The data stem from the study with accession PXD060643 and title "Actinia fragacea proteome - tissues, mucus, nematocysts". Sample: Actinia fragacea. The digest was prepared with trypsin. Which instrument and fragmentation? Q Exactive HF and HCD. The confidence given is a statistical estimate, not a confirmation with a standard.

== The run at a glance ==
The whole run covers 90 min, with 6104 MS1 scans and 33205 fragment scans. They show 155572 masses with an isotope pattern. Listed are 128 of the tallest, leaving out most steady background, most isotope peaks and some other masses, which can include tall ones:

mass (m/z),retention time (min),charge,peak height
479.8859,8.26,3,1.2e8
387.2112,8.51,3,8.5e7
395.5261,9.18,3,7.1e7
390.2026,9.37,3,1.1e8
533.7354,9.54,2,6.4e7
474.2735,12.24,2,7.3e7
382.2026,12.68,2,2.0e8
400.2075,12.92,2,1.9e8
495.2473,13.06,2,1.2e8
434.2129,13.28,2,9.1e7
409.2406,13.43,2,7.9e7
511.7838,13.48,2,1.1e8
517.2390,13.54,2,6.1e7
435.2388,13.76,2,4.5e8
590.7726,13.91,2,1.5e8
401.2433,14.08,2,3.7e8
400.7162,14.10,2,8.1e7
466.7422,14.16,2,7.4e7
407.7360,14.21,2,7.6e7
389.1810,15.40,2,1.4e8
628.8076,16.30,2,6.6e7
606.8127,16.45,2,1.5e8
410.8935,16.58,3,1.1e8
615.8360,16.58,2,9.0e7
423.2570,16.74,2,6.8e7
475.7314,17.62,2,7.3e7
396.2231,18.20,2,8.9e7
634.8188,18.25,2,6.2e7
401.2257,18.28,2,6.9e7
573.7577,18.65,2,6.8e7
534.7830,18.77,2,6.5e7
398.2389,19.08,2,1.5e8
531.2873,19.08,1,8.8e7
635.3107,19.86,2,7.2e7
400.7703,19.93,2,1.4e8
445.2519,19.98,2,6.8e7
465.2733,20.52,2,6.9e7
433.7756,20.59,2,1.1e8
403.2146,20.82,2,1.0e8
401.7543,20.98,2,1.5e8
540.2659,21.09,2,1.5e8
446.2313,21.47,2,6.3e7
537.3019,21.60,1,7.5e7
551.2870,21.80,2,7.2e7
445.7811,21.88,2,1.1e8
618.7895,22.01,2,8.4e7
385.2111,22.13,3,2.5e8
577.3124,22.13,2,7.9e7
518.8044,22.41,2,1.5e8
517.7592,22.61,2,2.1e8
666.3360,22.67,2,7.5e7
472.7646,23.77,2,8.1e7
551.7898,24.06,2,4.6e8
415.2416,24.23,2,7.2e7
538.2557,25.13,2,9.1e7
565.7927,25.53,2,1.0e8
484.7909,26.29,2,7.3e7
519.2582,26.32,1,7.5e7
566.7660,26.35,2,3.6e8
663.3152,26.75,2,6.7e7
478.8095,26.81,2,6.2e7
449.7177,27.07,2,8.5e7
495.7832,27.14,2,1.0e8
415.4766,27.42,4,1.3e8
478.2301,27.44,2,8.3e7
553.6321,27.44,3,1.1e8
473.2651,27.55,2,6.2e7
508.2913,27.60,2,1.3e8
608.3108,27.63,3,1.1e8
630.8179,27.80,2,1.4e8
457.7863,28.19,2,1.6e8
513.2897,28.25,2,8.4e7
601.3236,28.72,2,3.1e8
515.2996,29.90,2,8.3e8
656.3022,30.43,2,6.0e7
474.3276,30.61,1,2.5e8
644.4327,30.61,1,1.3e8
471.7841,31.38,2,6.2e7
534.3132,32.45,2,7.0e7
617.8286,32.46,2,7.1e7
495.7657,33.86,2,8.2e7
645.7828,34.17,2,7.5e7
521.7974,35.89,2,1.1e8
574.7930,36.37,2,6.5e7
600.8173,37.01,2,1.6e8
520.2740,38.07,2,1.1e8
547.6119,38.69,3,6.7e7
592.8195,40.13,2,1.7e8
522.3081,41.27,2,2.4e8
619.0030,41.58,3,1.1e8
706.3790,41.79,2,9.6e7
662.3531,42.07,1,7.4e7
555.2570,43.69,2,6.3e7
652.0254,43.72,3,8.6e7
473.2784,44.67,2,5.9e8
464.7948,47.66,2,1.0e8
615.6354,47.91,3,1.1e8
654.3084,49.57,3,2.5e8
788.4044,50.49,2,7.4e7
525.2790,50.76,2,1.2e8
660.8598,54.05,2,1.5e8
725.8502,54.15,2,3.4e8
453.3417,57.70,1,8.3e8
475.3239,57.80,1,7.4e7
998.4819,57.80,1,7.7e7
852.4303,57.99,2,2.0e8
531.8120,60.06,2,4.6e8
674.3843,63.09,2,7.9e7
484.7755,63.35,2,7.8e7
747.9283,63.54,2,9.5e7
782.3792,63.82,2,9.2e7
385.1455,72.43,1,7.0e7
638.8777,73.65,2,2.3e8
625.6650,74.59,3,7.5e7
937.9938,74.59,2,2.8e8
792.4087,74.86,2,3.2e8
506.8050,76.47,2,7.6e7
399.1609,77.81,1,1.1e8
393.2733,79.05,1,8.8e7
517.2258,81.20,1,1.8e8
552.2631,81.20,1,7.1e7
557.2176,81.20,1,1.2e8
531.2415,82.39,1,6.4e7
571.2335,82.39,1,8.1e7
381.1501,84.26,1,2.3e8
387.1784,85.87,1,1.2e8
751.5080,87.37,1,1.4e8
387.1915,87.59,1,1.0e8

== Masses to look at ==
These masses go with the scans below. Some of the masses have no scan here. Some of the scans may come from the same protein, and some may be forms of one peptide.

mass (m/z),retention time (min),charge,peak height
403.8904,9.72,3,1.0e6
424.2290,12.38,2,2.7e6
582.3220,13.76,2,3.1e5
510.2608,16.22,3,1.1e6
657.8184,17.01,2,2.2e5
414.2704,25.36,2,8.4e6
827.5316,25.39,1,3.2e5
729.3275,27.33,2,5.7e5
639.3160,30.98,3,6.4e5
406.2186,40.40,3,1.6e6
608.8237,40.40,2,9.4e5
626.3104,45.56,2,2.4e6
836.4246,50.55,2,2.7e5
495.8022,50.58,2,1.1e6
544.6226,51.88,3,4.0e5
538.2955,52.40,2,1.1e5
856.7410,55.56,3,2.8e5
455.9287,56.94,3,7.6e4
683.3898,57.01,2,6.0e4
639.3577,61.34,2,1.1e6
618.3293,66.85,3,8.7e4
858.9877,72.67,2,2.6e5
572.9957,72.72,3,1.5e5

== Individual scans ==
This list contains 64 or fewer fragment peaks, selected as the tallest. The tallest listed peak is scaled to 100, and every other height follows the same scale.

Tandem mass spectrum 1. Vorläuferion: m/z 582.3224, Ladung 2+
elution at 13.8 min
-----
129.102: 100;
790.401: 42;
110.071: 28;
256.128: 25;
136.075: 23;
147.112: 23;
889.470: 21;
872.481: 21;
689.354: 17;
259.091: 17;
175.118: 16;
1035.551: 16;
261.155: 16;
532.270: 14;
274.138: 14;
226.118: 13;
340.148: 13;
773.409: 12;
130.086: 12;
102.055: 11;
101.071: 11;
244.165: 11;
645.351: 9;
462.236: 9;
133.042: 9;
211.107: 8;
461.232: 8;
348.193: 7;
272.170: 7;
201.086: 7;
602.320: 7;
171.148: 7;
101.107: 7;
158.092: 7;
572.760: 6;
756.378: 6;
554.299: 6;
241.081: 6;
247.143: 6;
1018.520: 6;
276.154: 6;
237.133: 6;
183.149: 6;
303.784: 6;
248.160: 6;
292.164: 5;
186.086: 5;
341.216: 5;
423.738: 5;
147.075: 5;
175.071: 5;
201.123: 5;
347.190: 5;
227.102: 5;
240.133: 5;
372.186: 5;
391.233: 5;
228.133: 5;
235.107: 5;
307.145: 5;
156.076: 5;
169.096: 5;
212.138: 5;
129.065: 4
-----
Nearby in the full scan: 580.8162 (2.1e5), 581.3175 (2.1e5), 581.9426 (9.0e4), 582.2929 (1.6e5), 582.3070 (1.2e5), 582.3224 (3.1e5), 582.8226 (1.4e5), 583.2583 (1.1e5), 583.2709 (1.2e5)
Putative peptide: KYVQLAAENK, almost certain, 99%
Protein: Alpha-taxilin-like (LOC116286953, A0A6P8GYW7, Actinia tenebrosa)
Ions assigned: y_1-H2O at 129.102, imm Y at 136.075, y_1 at 147.112, y_8 at 872.481, y_9 at 1035.551, y_2 at 261.155, y_5 at 532.270, y_7 at 773.409, y_1-NH3 at 130.086, imm E at 102.055, imm Q at 101.071, y_6 at 645.351, y_4 at 461.232, a_1 at 101.107, y_7-NH3 at 756.378, y_9-NH3 at 1018.520, b_2 at 292.164, internal VQL at 341.216, y_3-H2O at 372.186, b_3 at 391.233

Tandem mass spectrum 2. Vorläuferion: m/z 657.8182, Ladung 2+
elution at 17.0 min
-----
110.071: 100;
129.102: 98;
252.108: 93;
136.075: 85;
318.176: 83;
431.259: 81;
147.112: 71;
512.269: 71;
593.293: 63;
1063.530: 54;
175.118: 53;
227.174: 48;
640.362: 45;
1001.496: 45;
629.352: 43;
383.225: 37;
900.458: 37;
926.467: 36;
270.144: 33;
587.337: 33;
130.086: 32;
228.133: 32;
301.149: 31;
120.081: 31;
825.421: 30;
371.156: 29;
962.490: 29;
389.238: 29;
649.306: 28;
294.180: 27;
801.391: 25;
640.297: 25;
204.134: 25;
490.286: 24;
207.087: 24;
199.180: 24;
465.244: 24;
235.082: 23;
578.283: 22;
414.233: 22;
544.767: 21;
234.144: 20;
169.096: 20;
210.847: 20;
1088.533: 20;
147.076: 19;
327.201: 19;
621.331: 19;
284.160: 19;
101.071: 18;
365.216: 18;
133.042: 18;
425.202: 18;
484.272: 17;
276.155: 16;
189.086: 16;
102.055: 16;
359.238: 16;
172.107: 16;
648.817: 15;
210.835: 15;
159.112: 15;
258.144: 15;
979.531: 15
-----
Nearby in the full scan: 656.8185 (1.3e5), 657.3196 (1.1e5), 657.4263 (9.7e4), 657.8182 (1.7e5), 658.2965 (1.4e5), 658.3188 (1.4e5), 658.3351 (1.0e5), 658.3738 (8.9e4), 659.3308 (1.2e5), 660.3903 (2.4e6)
Putative peptide: HNHTGFGVGNFK, almost certain, 99%
Protein: 4-hydroxyphenylpyruvate dioxygenase (LOC116288807, A0A6P8H8F0, Actinia tenebrosa)
Ions assigned: imm H at 110.071, y_1-H2O at 129.102, b_2 at 252.108, y_1 at 147.112, y_10 at 1063.530, y_9 at 926.467, y_1-NH3 at 130.086, imm F at 120.081, y_8 at 825.421, b_3-H2O at 371.156, p-NH3++ at 649.306, y_2 at 294.180, y_4 at 465.244, b_2-NH3 at 235.082, y_6 at 621.331, p-H2O++ at 648.817

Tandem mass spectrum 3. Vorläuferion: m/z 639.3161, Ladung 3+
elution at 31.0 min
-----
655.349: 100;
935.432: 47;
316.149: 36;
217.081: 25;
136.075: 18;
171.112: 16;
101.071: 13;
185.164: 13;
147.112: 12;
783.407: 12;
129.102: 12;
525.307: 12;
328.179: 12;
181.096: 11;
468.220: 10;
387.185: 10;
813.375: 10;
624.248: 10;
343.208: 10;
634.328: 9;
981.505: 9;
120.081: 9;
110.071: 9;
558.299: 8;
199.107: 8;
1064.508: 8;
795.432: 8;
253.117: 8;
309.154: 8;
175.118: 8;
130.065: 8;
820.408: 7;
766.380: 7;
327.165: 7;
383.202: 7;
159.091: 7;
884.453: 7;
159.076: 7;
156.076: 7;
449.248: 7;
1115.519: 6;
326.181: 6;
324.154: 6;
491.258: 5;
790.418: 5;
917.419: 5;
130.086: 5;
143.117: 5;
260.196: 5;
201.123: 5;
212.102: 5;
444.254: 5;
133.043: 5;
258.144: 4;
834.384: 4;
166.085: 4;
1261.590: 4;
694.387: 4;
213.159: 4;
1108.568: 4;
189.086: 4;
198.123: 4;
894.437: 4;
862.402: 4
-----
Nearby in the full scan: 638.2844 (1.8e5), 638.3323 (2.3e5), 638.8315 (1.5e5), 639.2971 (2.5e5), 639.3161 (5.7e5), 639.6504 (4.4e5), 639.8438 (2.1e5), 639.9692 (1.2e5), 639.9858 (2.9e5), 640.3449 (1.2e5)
Putative peptide: TPLHGGAWDPTQPNTPAR, almost certain, 99%
Protein: Transcription elongation factor SPT5 (LOC116293824, A0A6P8HWX2, Actinia tenebrosa)
Ions assigned: y_6 at 655.349, b_9 at 935.432, a_2 at 171.112, imm Q at 101.071, y_7 at 783.407, y_6++ at 328.179, b_2-H2O at 181.096, b_9++ at 468.220, y_3 at 343.208, b_7 at 634.328, y_9 at 981.505, imm H at 110.071, y_5 at 558.299, b_2 at 199.107, internal PTQ-H2O at 309.154, y_1 at 175.118, b_8 at 820.408, y_7-NH3 at 766.380, internal PTQ at 327.165, y_7-H2O++ at 383.202, imm W at 159.091, y_8 at 884.453, b_4 at 449.248, b_11-H2O at 1115.519, y_3-NH3 at 326.181, y_9++ at 491.258, b_9-H2O at 917.419, internal PN at 212.102, y_4 at 444.254, b_12 at 1261.590, b_17-H2O++ at 862.402

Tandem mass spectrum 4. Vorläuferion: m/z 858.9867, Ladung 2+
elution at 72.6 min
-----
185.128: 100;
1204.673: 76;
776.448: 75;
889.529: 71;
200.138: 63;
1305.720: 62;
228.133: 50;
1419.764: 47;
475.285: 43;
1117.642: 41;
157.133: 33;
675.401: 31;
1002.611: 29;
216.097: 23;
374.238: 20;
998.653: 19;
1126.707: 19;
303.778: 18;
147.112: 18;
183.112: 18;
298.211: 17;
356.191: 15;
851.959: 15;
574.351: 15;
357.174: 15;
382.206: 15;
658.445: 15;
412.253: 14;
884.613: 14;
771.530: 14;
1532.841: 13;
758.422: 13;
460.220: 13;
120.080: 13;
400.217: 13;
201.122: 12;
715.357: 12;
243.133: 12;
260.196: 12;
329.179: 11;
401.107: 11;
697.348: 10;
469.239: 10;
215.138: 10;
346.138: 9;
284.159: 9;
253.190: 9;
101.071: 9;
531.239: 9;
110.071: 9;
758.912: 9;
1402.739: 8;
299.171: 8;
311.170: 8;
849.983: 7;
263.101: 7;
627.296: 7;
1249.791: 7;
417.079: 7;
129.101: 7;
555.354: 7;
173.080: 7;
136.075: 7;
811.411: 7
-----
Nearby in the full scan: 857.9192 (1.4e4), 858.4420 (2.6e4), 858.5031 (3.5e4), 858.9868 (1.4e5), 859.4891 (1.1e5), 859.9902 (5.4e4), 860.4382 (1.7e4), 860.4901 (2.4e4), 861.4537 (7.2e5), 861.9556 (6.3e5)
Putative peptide: IALNTSDIITTVTNLK, almost certain, 99%
Protein: 4-hydroxyphenylpyruvate dioxygenase (LOC116288807, A0A6P8H8F0, Actinia tenebrosa)
Ions assigned: b_2 at 185.128, y_11 at 1204.673, y_7 at 776.448, y_8 at 889.529, internal LN-CO at 200.138, y_12 at 1305.720, internal LN at 228.133, y_13 at 1419.764, y_4 at 475.285, y_10 at 1117.642, a_2 at 157.133, y_6 at 675.401, y_9 at 1002.611, internal NT at 216.097, y_3 at 374.238, y_1 at 147.112, internal TV-H2O at 183.112, b_3 at 298.211, y_5 at 574.351, b_4 at 412.253, y_14 at 1532.841, internal ALNT at 400.217, internal TV at 201.122, b_7 at 715.357, y_2 at 260.196, internal LNT at 329.179, b_7-H2O at 697.348, internal IT at 215.138, y_13-NH3 at 1402.739, internal ALN at 299.171, internal LNT-H2O at 311.170, p-H2O++ at 849.983, y_1-H2O at 129.101, b_8-NH3 at 811.411

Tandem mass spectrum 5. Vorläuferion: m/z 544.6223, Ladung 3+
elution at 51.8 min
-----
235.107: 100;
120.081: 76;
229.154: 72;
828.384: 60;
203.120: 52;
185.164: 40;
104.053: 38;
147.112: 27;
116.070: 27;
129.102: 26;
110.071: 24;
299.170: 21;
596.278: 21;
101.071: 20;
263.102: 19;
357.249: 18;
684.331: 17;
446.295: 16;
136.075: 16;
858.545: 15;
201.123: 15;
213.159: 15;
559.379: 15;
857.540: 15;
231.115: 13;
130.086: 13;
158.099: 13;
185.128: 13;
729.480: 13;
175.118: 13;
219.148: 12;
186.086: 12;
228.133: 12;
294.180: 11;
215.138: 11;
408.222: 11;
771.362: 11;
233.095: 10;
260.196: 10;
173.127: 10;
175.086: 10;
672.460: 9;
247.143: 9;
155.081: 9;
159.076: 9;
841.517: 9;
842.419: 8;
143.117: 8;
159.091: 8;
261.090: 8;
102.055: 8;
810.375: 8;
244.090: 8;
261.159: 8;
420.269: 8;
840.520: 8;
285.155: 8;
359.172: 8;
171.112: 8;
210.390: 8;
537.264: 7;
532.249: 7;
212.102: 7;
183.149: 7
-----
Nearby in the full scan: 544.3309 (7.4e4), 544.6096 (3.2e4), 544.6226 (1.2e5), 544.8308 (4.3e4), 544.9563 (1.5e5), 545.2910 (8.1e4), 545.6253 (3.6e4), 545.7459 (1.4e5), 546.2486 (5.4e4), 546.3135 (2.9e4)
Putative peptide: no confident match

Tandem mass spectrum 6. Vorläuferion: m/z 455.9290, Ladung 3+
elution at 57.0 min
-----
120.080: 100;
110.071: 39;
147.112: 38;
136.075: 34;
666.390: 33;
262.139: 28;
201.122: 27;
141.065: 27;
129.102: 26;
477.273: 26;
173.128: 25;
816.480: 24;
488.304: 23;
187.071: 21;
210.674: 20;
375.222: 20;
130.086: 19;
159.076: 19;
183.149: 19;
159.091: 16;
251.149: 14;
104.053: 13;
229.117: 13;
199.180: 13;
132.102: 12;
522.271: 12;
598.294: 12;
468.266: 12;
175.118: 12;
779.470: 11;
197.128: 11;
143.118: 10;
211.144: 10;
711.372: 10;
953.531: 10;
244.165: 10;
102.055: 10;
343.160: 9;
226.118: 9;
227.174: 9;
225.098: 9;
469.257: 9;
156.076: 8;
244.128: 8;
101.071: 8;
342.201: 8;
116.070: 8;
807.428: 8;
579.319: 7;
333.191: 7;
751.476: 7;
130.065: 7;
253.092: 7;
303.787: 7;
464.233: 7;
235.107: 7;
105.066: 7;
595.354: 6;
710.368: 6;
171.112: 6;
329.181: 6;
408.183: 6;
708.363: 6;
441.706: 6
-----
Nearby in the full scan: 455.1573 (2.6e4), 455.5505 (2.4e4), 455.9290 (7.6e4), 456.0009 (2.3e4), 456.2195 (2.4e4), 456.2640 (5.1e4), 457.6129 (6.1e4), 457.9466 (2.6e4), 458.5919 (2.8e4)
Putative peptide: ADLIHSAAVLLDK, almost certain, 99%
Protein: U5 small nuclear ribonucleoprotein 200 kDa helicase (LOC116302199, A0A6P8IKU8, Actinia tenebrosa)
Ions assigned: imm H at 110.071, y_1 at 147.112, y_2 at 262.139, y_1-H2O at 129.102, y_9++ at 477.273, y_8 at 816.480, y_4 at 488.304, b_2 at 187.071, y_3 at 375.222, y_1-NH3 at 130.086, a_2 at 159.076, y_9-H2O++ at 468.266, y_9 at 953.531, y_2-H2O at 244.128, internal DLI at 342.201, internal SAAV at 329.181, b_7 at 708.363

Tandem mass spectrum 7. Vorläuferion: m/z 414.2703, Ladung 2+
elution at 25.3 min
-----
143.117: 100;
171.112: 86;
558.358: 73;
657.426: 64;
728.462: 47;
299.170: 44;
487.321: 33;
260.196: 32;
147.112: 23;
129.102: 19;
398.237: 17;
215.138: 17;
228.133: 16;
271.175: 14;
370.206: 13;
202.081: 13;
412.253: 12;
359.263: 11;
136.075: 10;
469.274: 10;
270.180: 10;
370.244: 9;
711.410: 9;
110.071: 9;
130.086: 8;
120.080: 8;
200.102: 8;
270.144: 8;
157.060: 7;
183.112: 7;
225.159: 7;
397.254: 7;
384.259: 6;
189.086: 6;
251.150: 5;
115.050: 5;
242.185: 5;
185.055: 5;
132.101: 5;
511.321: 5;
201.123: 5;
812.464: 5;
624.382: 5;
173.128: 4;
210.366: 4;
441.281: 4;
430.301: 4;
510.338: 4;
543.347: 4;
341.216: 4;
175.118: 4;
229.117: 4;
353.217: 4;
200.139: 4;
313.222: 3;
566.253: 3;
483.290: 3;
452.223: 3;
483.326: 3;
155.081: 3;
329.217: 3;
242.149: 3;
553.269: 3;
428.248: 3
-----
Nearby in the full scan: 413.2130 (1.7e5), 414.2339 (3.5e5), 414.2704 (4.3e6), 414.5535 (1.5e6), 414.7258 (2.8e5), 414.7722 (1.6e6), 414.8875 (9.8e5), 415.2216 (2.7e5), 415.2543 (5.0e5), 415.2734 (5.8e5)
Putative peptide: VAVAGAVIK, almost certain, 99%
Protein: DELTA-actitoxin-Afr1d (P0DUW9, Actinia fragacea)
Ions assigned: a_2 at 143.117, b_2 at 171.112, y_6 at 558.358, y_7 at 657.426, y_8 at 728.462, internal AVAG at 299.170, y_5 at 487.321, y_2 at 260.196, y_1 at 147.112, y_1-H2O at 129.102, b_5 at 398.237, internal VAG at 228.133, y_3 at 359.263, b_6 at 469.274, b_3 at 270.180, a_5 at 370.244, y_1-NH3 at 130.086, internal AGA at 200.102, a_3 at 242.185, a_6 at 441.281, y_4 at 430.301, b_4 at 341.216, a_4 at 313.222, y_7++ at 329.217, internal AVA at 242.149

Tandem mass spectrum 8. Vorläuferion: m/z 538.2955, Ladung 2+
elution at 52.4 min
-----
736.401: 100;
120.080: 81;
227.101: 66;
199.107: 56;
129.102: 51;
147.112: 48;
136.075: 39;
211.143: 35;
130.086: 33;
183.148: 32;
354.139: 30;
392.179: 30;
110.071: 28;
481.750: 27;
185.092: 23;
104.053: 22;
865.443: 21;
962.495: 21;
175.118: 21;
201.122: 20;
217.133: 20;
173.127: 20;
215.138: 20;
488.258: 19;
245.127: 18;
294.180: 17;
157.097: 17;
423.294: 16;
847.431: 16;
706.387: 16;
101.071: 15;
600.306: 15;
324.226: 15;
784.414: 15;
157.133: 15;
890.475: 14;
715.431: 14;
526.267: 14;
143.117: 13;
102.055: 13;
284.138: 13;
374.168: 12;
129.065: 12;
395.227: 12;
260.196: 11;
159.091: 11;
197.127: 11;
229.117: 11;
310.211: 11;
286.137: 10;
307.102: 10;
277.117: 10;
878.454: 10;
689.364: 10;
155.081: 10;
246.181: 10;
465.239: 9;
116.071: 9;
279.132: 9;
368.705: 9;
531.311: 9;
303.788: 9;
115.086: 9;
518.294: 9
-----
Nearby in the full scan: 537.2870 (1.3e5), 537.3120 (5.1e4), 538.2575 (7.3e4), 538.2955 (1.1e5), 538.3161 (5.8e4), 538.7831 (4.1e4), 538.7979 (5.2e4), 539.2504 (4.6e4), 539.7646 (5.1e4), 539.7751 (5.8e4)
Putative peptide: LPEPLMTFK, almost certain, 99%
Protein: Rho GTPase-activating protein 44-like (LOC116295056, A0A6P8I170, Actinia tenebrosa)
Ions assigned: y_6 at 736.401, imm F at 120.080, y_1-H2O at 129.102, y_1 at 147.112, b_2 at 211.143, y_1-NH3 at 130.086, a_2 at 183.148, y_8++ at 481.750, imm M at 104.053, y_7 at 865.443, y_8 at 962.495, y_2 at 294.180, y_7-H2O at 847.431, y_4 at 526.267, imm E at 102.055, y_3 at 395.227, y_6++ at 368.705

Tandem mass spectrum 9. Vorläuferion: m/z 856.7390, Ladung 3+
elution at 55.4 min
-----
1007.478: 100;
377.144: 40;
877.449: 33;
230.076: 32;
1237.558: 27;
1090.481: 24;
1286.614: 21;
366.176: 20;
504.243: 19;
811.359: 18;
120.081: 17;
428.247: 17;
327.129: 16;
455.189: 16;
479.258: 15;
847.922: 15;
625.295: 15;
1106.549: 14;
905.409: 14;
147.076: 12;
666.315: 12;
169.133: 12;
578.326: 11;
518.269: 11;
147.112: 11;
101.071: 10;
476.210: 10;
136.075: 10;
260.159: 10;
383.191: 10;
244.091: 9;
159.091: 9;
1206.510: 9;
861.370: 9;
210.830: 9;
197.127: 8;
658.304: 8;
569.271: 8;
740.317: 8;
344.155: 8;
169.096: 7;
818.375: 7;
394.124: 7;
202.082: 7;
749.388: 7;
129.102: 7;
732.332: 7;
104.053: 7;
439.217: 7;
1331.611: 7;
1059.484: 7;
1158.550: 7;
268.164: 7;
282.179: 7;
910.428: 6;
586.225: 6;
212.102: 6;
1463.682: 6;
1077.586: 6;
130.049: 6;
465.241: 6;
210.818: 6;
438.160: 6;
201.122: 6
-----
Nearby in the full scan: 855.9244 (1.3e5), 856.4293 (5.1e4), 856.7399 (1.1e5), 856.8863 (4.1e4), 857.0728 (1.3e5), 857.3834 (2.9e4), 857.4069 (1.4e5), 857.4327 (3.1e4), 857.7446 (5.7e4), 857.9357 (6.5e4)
Putative peptide: IDHIVGNQPNDQMVPVADWYEK, almost certain, 99%
Protein: 4-hydroxyphenylpyruvate dioxygenase (LOC116288807, A0A6P8H8F0, Actinia tenebrosa)
Ions assigned: y_8 at 1007.478, b_8 at 877.449, internal ND at 230.076, b_3 at 366.176, y_8++ at 504.243, y_6 at 811.359, internal PND at 327.129, internal QPND at 455.189, b_4 at 479.258, y_4 at 625.295, y_9 at 1106.549, b_12++ at 666.315, internal VP-CO at 169.133, b_5 at 578.326, y_1 at 147.112, imm Q at 101.071, imm Y at 136.075, internal PVAD at 383.191, internal DQ at 244.091, imm W at 159.091, internal VP at 197.127, internal PVADW at 569.271, y_5 at 740.317, internal ND-CO at 202.082, b_7 at 749.388, y_1-H2O at 129.102, y_12-NH3++ at 732.332, imm M at 104.053, y_3 at 439.217, internal PVA at 268.164, y_7 at 910.428, internal PNDQM at 586.225, internal PN at 212.102, internal DHIV at 465.241, a_2 at 201.122

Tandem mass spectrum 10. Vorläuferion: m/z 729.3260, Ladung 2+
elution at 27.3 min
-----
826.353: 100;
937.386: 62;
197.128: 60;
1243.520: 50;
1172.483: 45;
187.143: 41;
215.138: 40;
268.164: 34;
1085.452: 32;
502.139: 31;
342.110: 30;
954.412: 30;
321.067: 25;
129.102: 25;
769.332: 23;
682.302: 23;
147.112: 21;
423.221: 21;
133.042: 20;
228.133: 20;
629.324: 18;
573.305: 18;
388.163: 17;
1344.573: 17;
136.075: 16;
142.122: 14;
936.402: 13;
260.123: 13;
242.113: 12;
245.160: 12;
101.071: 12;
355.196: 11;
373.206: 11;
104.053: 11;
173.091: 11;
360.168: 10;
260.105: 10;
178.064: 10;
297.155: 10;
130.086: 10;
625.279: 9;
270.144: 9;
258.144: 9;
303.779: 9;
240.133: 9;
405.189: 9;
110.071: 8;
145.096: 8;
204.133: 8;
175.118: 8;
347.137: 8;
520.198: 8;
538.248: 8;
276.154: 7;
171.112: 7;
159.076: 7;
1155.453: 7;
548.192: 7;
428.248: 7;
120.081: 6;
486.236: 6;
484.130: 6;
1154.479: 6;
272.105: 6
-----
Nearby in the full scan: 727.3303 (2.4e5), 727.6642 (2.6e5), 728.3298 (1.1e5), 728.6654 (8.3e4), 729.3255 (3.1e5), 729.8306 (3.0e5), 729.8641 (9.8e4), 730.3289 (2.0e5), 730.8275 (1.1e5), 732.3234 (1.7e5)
Putative peptide: ITASMQGSGSDFEK, highly likely, 90%
Protein: Rho GTPase-activating protein 44-like (LOC116295056, A0A6P8I170, Actinia tenebrosa)
Ions assigned: y_8 at 826.353, y_9-NH3 at 937.386, b_2-H2O at 197.128, y_12 at 1243.520, y_11 at 1172.483, a_2 at 187.143, b_2 at 215.138, b_3-H2O at 268.164, y_10 at 1085.452, y_9 at 954.412, y_1-H2O at 129.102, y_7 at 769.332, y_6 at 682.302, y_1 at 147.112, y_3 at 423.221, y_13 at 1344.573, y_9-H2O at 936.402, internal TAS at 260.123, internal TAS-H2O at 242.113, imm Q at 101.071, b_4-H2O at 355.196, b_4 at 373.206, imm M at 104.053, internal TA at 173.091, internal MQ at 260.105, y_1-NH3 at 130.086, y_5 at 625.279, y_2-H2O at 258.144, internal TA-CO at 145.096, internal SMQ at 347.137, y_4 at 538.248, y_2 at 276.154, internal AS at 159.076, y_11-NH3 at 1155.453, imm F at 120.081, b_5-H2O at 486.236, y_11-H2O at 1154.479

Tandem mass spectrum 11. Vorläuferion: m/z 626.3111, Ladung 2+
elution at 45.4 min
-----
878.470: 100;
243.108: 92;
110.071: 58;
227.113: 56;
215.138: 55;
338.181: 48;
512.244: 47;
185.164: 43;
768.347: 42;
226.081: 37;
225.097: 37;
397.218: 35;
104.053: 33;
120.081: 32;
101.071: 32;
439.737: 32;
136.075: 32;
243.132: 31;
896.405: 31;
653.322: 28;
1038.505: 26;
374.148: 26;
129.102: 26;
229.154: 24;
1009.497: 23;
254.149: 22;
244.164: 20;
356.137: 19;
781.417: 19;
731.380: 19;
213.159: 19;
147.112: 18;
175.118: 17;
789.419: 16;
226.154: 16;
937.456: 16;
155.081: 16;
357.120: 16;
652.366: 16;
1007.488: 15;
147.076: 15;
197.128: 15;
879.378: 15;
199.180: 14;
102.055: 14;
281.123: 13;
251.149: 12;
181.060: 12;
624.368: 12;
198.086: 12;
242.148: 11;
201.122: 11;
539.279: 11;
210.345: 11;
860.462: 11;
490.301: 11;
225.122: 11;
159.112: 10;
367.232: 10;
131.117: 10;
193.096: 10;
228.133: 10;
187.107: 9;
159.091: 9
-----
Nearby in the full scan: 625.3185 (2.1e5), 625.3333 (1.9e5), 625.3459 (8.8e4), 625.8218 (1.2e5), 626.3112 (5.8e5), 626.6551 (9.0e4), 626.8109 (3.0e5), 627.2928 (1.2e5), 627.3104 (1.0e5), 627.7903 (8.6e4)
Putative peptide: ELLQDSLDYR, almost certain, 99%
Protein: Alpha-taxilin-like (LOC116286953, A0A6P8GYW7, Actinia tenebrosa)
Ions assigned: a_2 at 215.138, y_2 at 338.181, y_6 at 768.347, imm Q at 101.071, imm Y at 136.075, b_2 at 243.132, y_7 at 896.405, y_5 at 653.322, y_8 at 1009.497, y_1 at 175.118, y_7-NH3 at 879.378, a_1 at 102.055, b_2-H2O at 225.122

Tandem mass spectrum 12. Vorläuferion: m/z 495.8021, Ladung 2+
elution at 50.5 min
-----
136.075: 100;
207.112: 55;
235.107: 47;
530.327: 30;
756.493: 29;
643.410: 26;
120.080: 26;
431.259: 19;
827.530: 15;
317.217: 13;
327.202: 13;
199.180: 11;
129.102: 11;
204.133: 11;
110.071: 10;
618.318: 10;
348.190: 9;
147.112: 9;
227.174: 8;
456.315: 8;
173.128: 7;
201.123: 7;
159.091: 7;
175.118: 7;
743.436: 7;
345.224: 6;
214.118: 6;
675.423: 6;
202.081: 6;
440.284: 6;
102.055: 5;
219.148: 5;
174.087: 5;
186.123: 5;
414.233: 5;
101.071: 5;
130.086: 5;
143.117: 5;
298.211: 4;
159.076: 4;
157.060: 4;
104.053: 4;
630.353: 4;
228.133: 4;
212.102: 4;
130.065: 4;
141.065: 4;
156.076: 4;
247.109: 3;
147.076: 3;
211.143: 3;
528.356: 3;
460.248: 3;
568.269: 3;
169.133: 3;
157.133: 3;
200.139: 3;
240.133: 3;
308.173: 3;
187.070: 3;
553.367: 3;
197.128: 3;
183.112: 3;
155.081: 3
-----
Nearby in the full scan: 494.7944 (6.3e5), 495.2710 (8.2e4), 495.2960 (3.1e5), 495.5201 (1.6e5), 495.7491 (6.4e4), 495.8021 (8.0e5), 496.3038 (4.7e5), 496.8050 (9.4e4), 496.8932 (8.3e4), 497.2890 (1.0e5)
Putative peptide: YALLVNLGK, almost certain, 99%
Protein: U5 small nuclear ribonucleoprotein 200 kDa helicase (LOC116302199, A0A6P8IKU8, Actinia tenebrosa)
Ions assigned: imm Y at 136.075, a_2 at 207.112, b_2 at 235.107, y_5 at 530.327, y_7 at 756.493, y_6 at 643.410, y_4 at 431.259, y_8 at 827.530, y_3 at 317.217, internal LVN at 327.202, internal LL-CO at 199.180, y_1-H2O at 129.102, y_2 at 204.133, b_3 at 348.190, y_1 at 147.112, internal LL at 227.174, internal VN at 214.118, internal LLVN at 440.284, y_2-H2O at 186.123, y_4-NH3 at 414.233, y_1-NH3 at 130.086, internal ALL at 298.211, internal NL at 228.133, internal NL-CO at 200.139

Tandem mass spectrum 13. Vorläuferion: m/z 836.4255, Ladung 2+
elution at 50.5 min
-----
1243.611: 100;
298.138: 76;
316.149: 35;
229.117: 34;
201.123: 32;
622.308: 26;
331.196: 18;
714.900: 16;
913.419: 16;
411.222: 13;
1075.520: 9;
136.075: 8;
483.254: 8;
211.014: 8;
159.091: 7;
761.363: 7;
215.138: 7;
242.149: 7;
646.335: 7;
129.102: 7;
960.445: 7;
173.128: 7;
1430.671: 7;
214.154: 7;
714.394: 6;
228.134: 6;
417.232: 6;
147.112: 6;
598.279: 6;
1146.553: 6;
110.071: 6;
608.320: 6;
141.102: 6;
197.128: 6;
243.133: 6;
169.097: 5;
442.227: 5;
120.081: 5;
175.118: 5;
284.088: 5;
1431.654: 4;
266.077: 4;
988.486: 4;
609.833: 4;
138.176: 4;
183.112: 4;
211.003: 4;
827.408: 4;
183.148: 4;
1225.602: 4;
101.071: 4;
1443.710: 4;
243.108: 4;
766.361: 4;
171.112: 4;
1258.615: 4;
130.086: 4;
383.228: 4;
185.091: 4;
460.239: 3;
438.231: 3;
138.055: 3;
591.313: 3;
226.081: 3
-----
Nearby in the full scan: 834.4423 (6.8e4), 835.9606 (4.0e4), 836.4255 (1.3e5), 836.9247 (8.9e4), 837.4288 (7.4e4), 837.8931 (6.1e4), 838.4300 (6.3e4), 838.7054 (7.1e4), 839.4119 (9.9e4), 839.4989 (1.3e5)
Putative peptide: DISIPASNIDSVEPSK, almost certain, 99%
Protein: Transcription elongation factor SPT5 (LOC116293824, A0A6P8HWX2, Actinia tenebrosa)
Ions assigned: y_12 at 1243.611, b_3-H2O at 298.138, b_3 at 316.149, b_2 at 229.117, a_2 at 201.123, y_12++ at 622.308, y_3 at 331.196, b_4-H2O at 411.222, y_10 at 1075.520, internal PASNI at 483.254, y_7 at 761.363, y_6 at 646.335, y_1-H2O at 129.102, internal NI at 228.134, y_1 at 147.112, internal PASNID at 598.279, y_11 at 1146.553, internal PA-CO at 141.102, internal PA at 169.097, y_4-H2O at 442.227, y_9 at 988.486, p-H2O++ at 827.408, y_12-H2O at 1225.602, y_14 at 1443.710, y_1-NH3 at 130.086, internal PS at 185.091, y_4 at 460.239

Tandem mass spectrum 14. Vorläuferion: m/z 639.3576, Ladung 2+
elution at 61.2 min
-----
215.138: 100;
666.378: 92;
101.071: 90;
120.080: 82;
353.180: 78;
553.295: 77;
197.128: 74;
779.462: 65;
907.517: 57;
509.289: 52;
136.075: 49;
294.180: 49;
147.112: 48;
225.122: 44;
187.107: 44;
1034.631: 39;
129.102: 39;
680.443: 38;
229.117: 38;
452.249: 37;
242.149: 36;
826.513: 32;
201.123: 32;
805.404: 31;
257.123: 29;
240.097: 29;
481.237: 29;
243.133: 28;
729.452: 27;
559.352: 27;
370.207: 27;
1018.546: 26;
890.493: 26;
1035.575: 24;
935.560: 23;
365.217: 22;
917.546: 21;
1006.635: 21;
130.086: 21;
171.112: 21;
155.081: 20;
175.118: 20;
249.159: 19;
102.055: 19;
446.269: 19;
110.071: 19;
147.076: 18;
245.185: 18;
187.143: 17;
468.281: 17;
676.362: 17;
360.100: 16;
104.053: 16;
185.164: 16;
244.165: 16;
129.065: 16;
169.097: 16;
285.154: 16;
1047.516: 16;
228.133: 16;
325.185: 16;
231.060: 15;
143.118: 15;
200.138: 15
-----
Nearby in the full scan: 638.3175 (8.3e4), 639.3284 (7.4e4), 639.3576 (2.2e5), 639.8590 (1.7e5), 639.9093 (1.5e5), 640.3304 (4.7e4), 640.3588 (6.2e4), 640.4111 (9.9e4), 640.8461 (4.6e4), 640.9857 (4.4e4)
Putative peptide: ELQQLLTSAFK, almost certain, 99%
Protein: Calpain-B-like isoform X1 (LOC116292719, A0A6P8HTG6, Actinia tenebrosa)
Ions assigned: a_2 at 215.138, y_6 at 666.378, imm Q at 101.071, imm F at 120.080, b_3-H2O at 353.180, y_5 at 553.295, y_7 at 779.462, y_8 at 907.517, y_9-H2O++ at 509.289, y_2 at 294.180, y_1 at 147.112, b_2-H2O at 225.122, y_1-H2O at 129.102, y_4 at 452.249, internal LQ at 242.149, internal QQ at 257.123, b_4-H2O at 481.237, b_2 at 243.133, internal LQQ at 370.207, y_9-NH3 at 1018.546, y_8-NH3 at 890.493, y_9 at 1035.575, y_3 at 365.217, y_1-NH3 at 130.086, a_1 at 102.055

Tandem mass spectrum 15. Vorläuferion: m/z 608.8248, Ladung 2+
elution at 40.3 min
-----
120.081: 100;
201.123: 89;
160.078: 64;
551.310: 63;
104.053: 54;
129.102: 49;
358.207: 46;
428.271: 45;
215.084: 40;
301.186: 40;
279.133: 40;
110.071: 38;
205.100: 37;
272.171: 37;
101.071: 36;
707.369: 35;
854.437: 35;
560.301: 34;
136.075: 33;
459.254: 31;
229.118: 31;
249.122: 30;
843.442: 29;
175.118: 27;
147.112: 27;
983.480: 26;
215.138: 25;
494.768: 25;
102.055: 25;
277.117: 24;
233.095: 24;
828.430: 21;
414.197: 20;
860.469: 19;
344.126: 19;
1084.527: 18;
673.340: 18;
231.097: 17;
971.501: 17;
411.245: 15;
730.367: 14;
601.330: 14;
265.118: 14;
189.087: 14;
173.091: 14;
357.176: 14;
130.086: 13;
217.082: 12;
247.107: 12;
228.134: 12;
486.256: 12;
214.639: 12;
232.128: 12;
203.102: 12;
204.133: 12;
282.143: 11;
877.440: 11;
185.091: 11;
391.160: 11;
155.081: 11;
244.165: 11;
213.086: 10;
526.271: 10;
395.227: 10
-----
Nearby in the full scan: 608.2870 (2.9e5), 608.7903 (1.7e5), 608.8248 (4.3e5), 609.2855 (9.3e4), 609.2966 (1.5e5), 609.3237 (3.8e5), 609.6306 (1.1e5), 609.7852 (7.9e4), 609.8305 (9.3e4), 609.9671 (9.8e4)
Putative peptide: DIQGIFDRPR, almost certain, 99%
Protein: Cytochrome P450 20A1-like (LOC116307122, A0A6P8J5B6, Actinia tenebrosa)
Ions assigned: imm F at 120.081, a_2 at 201.123, y_9++ at 551.310, y_3 at 428.271, y_2 at 272.171, imm Q at 101.071, b_2 at 229.118, y_7-NH3 at 843.442, y_1 at 175.118, y_8++ at 494.768, b_4 at 414.197, y_7 at 860.469, y_5-NH3 at 673.340, y_8-NH3 at 971.501, y_3-NH3 at 411.245, b_3 at 357.176, y_8-NH3++ at 486.256, y_4-NH3 at 526.271
Looks chimeric with: MTEFFTTGPGK (2+, m/z 608.29): y_1 at 147.112, y_2 at 204.133, b_2 at 233.095, y_3 at 301.186, y_4 at 358.207, y_5 at 459.254, y_6 at 560.301, y_7 at 707.369, y_8 at 854.437, y_9 at 983.480, y_10 at 1084.527

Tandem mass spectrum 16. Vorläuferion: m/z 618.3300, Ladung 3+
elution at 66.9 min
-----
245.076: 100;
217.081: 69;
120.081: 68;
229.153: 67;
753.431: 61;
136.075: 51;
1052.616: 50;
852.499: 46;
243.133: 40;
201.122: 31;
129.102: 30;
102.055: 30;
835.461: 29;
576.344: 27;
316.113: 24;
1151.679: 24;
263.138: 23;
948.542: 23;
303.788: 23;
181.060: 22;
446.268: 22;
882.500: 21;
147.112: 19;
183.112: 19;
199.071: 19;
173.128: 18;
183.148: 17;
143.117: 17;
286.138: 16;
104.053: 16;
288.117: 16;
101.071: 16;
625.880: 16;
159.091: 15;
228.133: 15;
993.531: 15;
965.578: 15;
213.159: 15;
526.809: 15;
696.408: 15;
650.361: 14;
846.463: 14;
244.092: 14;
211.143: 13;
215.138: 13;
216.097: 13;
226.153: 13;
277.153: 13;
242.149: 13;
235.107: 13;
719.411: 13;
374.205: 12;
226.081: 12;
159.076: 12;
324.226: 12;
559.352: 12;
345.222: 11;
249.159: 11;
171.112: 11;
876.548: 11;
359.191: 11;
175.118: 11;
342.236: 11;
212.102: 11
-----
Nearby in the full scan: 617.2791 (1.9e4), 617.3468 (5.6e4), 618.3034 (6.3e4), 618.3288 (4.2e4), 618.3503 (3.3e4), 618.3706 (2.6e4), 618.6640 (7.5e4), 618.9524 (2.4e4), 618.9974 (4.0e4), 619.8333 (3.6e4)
Putative peptide: DEATGEVVSLVGHLGTIR, almost certain, 99%
Protein: U5 small nuclear ribonucleoprotein 200 kDa helicase (LOC116302199, A0A6P8IKU8, Actinia tenebrosa)
Ions assigned: b_2 at 245.076, a_2 at 217.081, y_7 at 753.431, y_10 at 1052.616, y_8 at 852.499, imm E at 102.055, y_8-NH3 at 835.461, y_11++ at 576.344, b_3 at 316.113, y_11 at 1151.679, y_9-NH3 at 948.542, y_4 at 446.268, internal GEV at 286.138, a_3 at 288.117, y_12++ at 625.880, y_9 at 965.578, y_10++ at 526.809, y_6 at 696.408, y_5 at 559.352, y_1 at 175.118

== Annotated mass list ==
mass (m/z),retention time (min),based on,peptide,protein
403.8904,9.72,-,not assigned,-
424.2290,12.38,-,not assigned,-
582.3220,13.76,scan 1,KYVQLAAENK,Alpha-taxilin-like (A0A6P8GYW7)
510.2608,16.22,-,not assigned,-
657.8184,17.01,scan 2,HNHTGFGVGNFK,4-hydroxyphenylpyruvate dioxygenase (A0A6P8H8F0)
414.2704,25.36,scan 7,VAVAGAVIK,DELTA-actitoxin-Afr1d (P0DUW9)
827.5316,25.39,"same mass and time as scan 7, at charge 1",VAVAGAVIK,DELTA-actitoxin-Afr1d (P0DUW9)
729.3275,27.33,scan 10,ITASMQGSGSDFEK,Rho GTPase-activating protein 44-like (A0A6P8I170)
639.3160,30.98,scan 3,TPLHGGAWDPTQPNTPAR,Transcription elongation factor SPT5 (A0A6P8HWX2)
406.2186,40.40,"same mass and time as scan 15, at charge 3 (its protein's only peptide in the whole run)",DIQGIFDRPR,Cytochrome P450 20A1-like (A0A6P8J5B6) (rests on one peptide)
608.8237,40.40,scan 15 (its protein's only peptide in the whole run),DIQGIFDRPR,Cytochrome P450 20A1-like (A0A6P8J5B6) (rests on one peptide)
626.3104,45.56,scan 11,ELLQDSLDYR,Alpha-taxilin-like (A0A6P8GYW7)
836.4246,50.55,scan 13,DISIPASNIDSVEPSK,Transcription elongation factor SPT5 (A0A6P8HWX2)
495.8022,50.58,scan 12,YALLVNLGK,U5 small nuclear ribonucleoprotein 200 kDa helicase (A0A6P8IKU8)
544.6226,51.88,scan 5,not assigned,-
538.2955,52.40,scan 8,LPEPLMTFK,Rho GTPase-activating protein 44-like (A0A6P8I170)
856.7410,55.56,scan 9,IDHIVGNQPNDQMVPVADWYEK,4-hydroxyphenylpyruvate dioxygenase (A0A6P8H8F0)
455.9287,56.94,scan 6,ADLIHSAAVLLDK,U5 small nuclear ribonucleoprotein 200 kDa helicase (A0A6P8IKU8)
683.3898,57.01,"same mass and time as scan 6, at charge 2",ADLIHSAAVLLDK,U5 small nuclear ribonucleoprotein 200 kDa helicase (A0A6P8IKU8)
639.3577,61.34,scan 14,ELQQLLTSAFK,Calpain-B-like isoform X1 (A0A6P8HTG6)
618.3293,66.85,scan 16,DEATGEVVSLVGHLGTIR,U5 small nuclear ribonucleoprotein 200 kDa helicase (A0A6P8IKU8)
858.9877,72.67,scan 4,IALNTSDIITTVTNLK,4-hydroxyphenylpyruvate dioxygenase (A0A6P8H8F0)
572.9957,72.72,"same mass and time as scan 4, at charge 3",IALNTSDIITTVTNLK,4-hydroxyphenylpyruvate dioxygenase (A0A6P8H8F0)

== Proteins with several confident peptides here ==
- Scans 1 and 11: 2 peptides of Alpha-taxilin-like (LOC116286953, A0A6P8GYW7, Actinia tenebrosa). These scans cover residues 88-97 and 254-263 of its 577 residues.
- Scans 2, 4 and 9: 3 peptides of 4-hydroxyphenylpyruvate dioxygenase (LOC116288807, A0A6P8H8F0, Actinia tenebrosa). These scans cover residues 856-877, 942-957 and 1029-1040 of its 1055 residues.
- Scans 3 and 13: 2 peptides of Transcription elongation factor SPT5 (LOC116293824, A0A6P8HWX2, Actinia tenebrosa). These scans cover residues 799-816 and 956-971 of its 1023 residues.
- Scans 6, 12 and 16: 3 peptides of U5 small nuclear ribonucleoprotein 200 kDa helicase (LOC116302199, A0A6P8IKU8, Actinia tenebrosa). These scans cover residues 34-51, 168-176 and 946-958 of its 2131 residues.
- Scans 8 and 10: 2 peptides of Rho GTPase-activating protein 44-like (LOC116295056, A0A6P8I170, Actinia tenebrosa). These scans cover residues 50-63 and 334-342 of its 610 residues.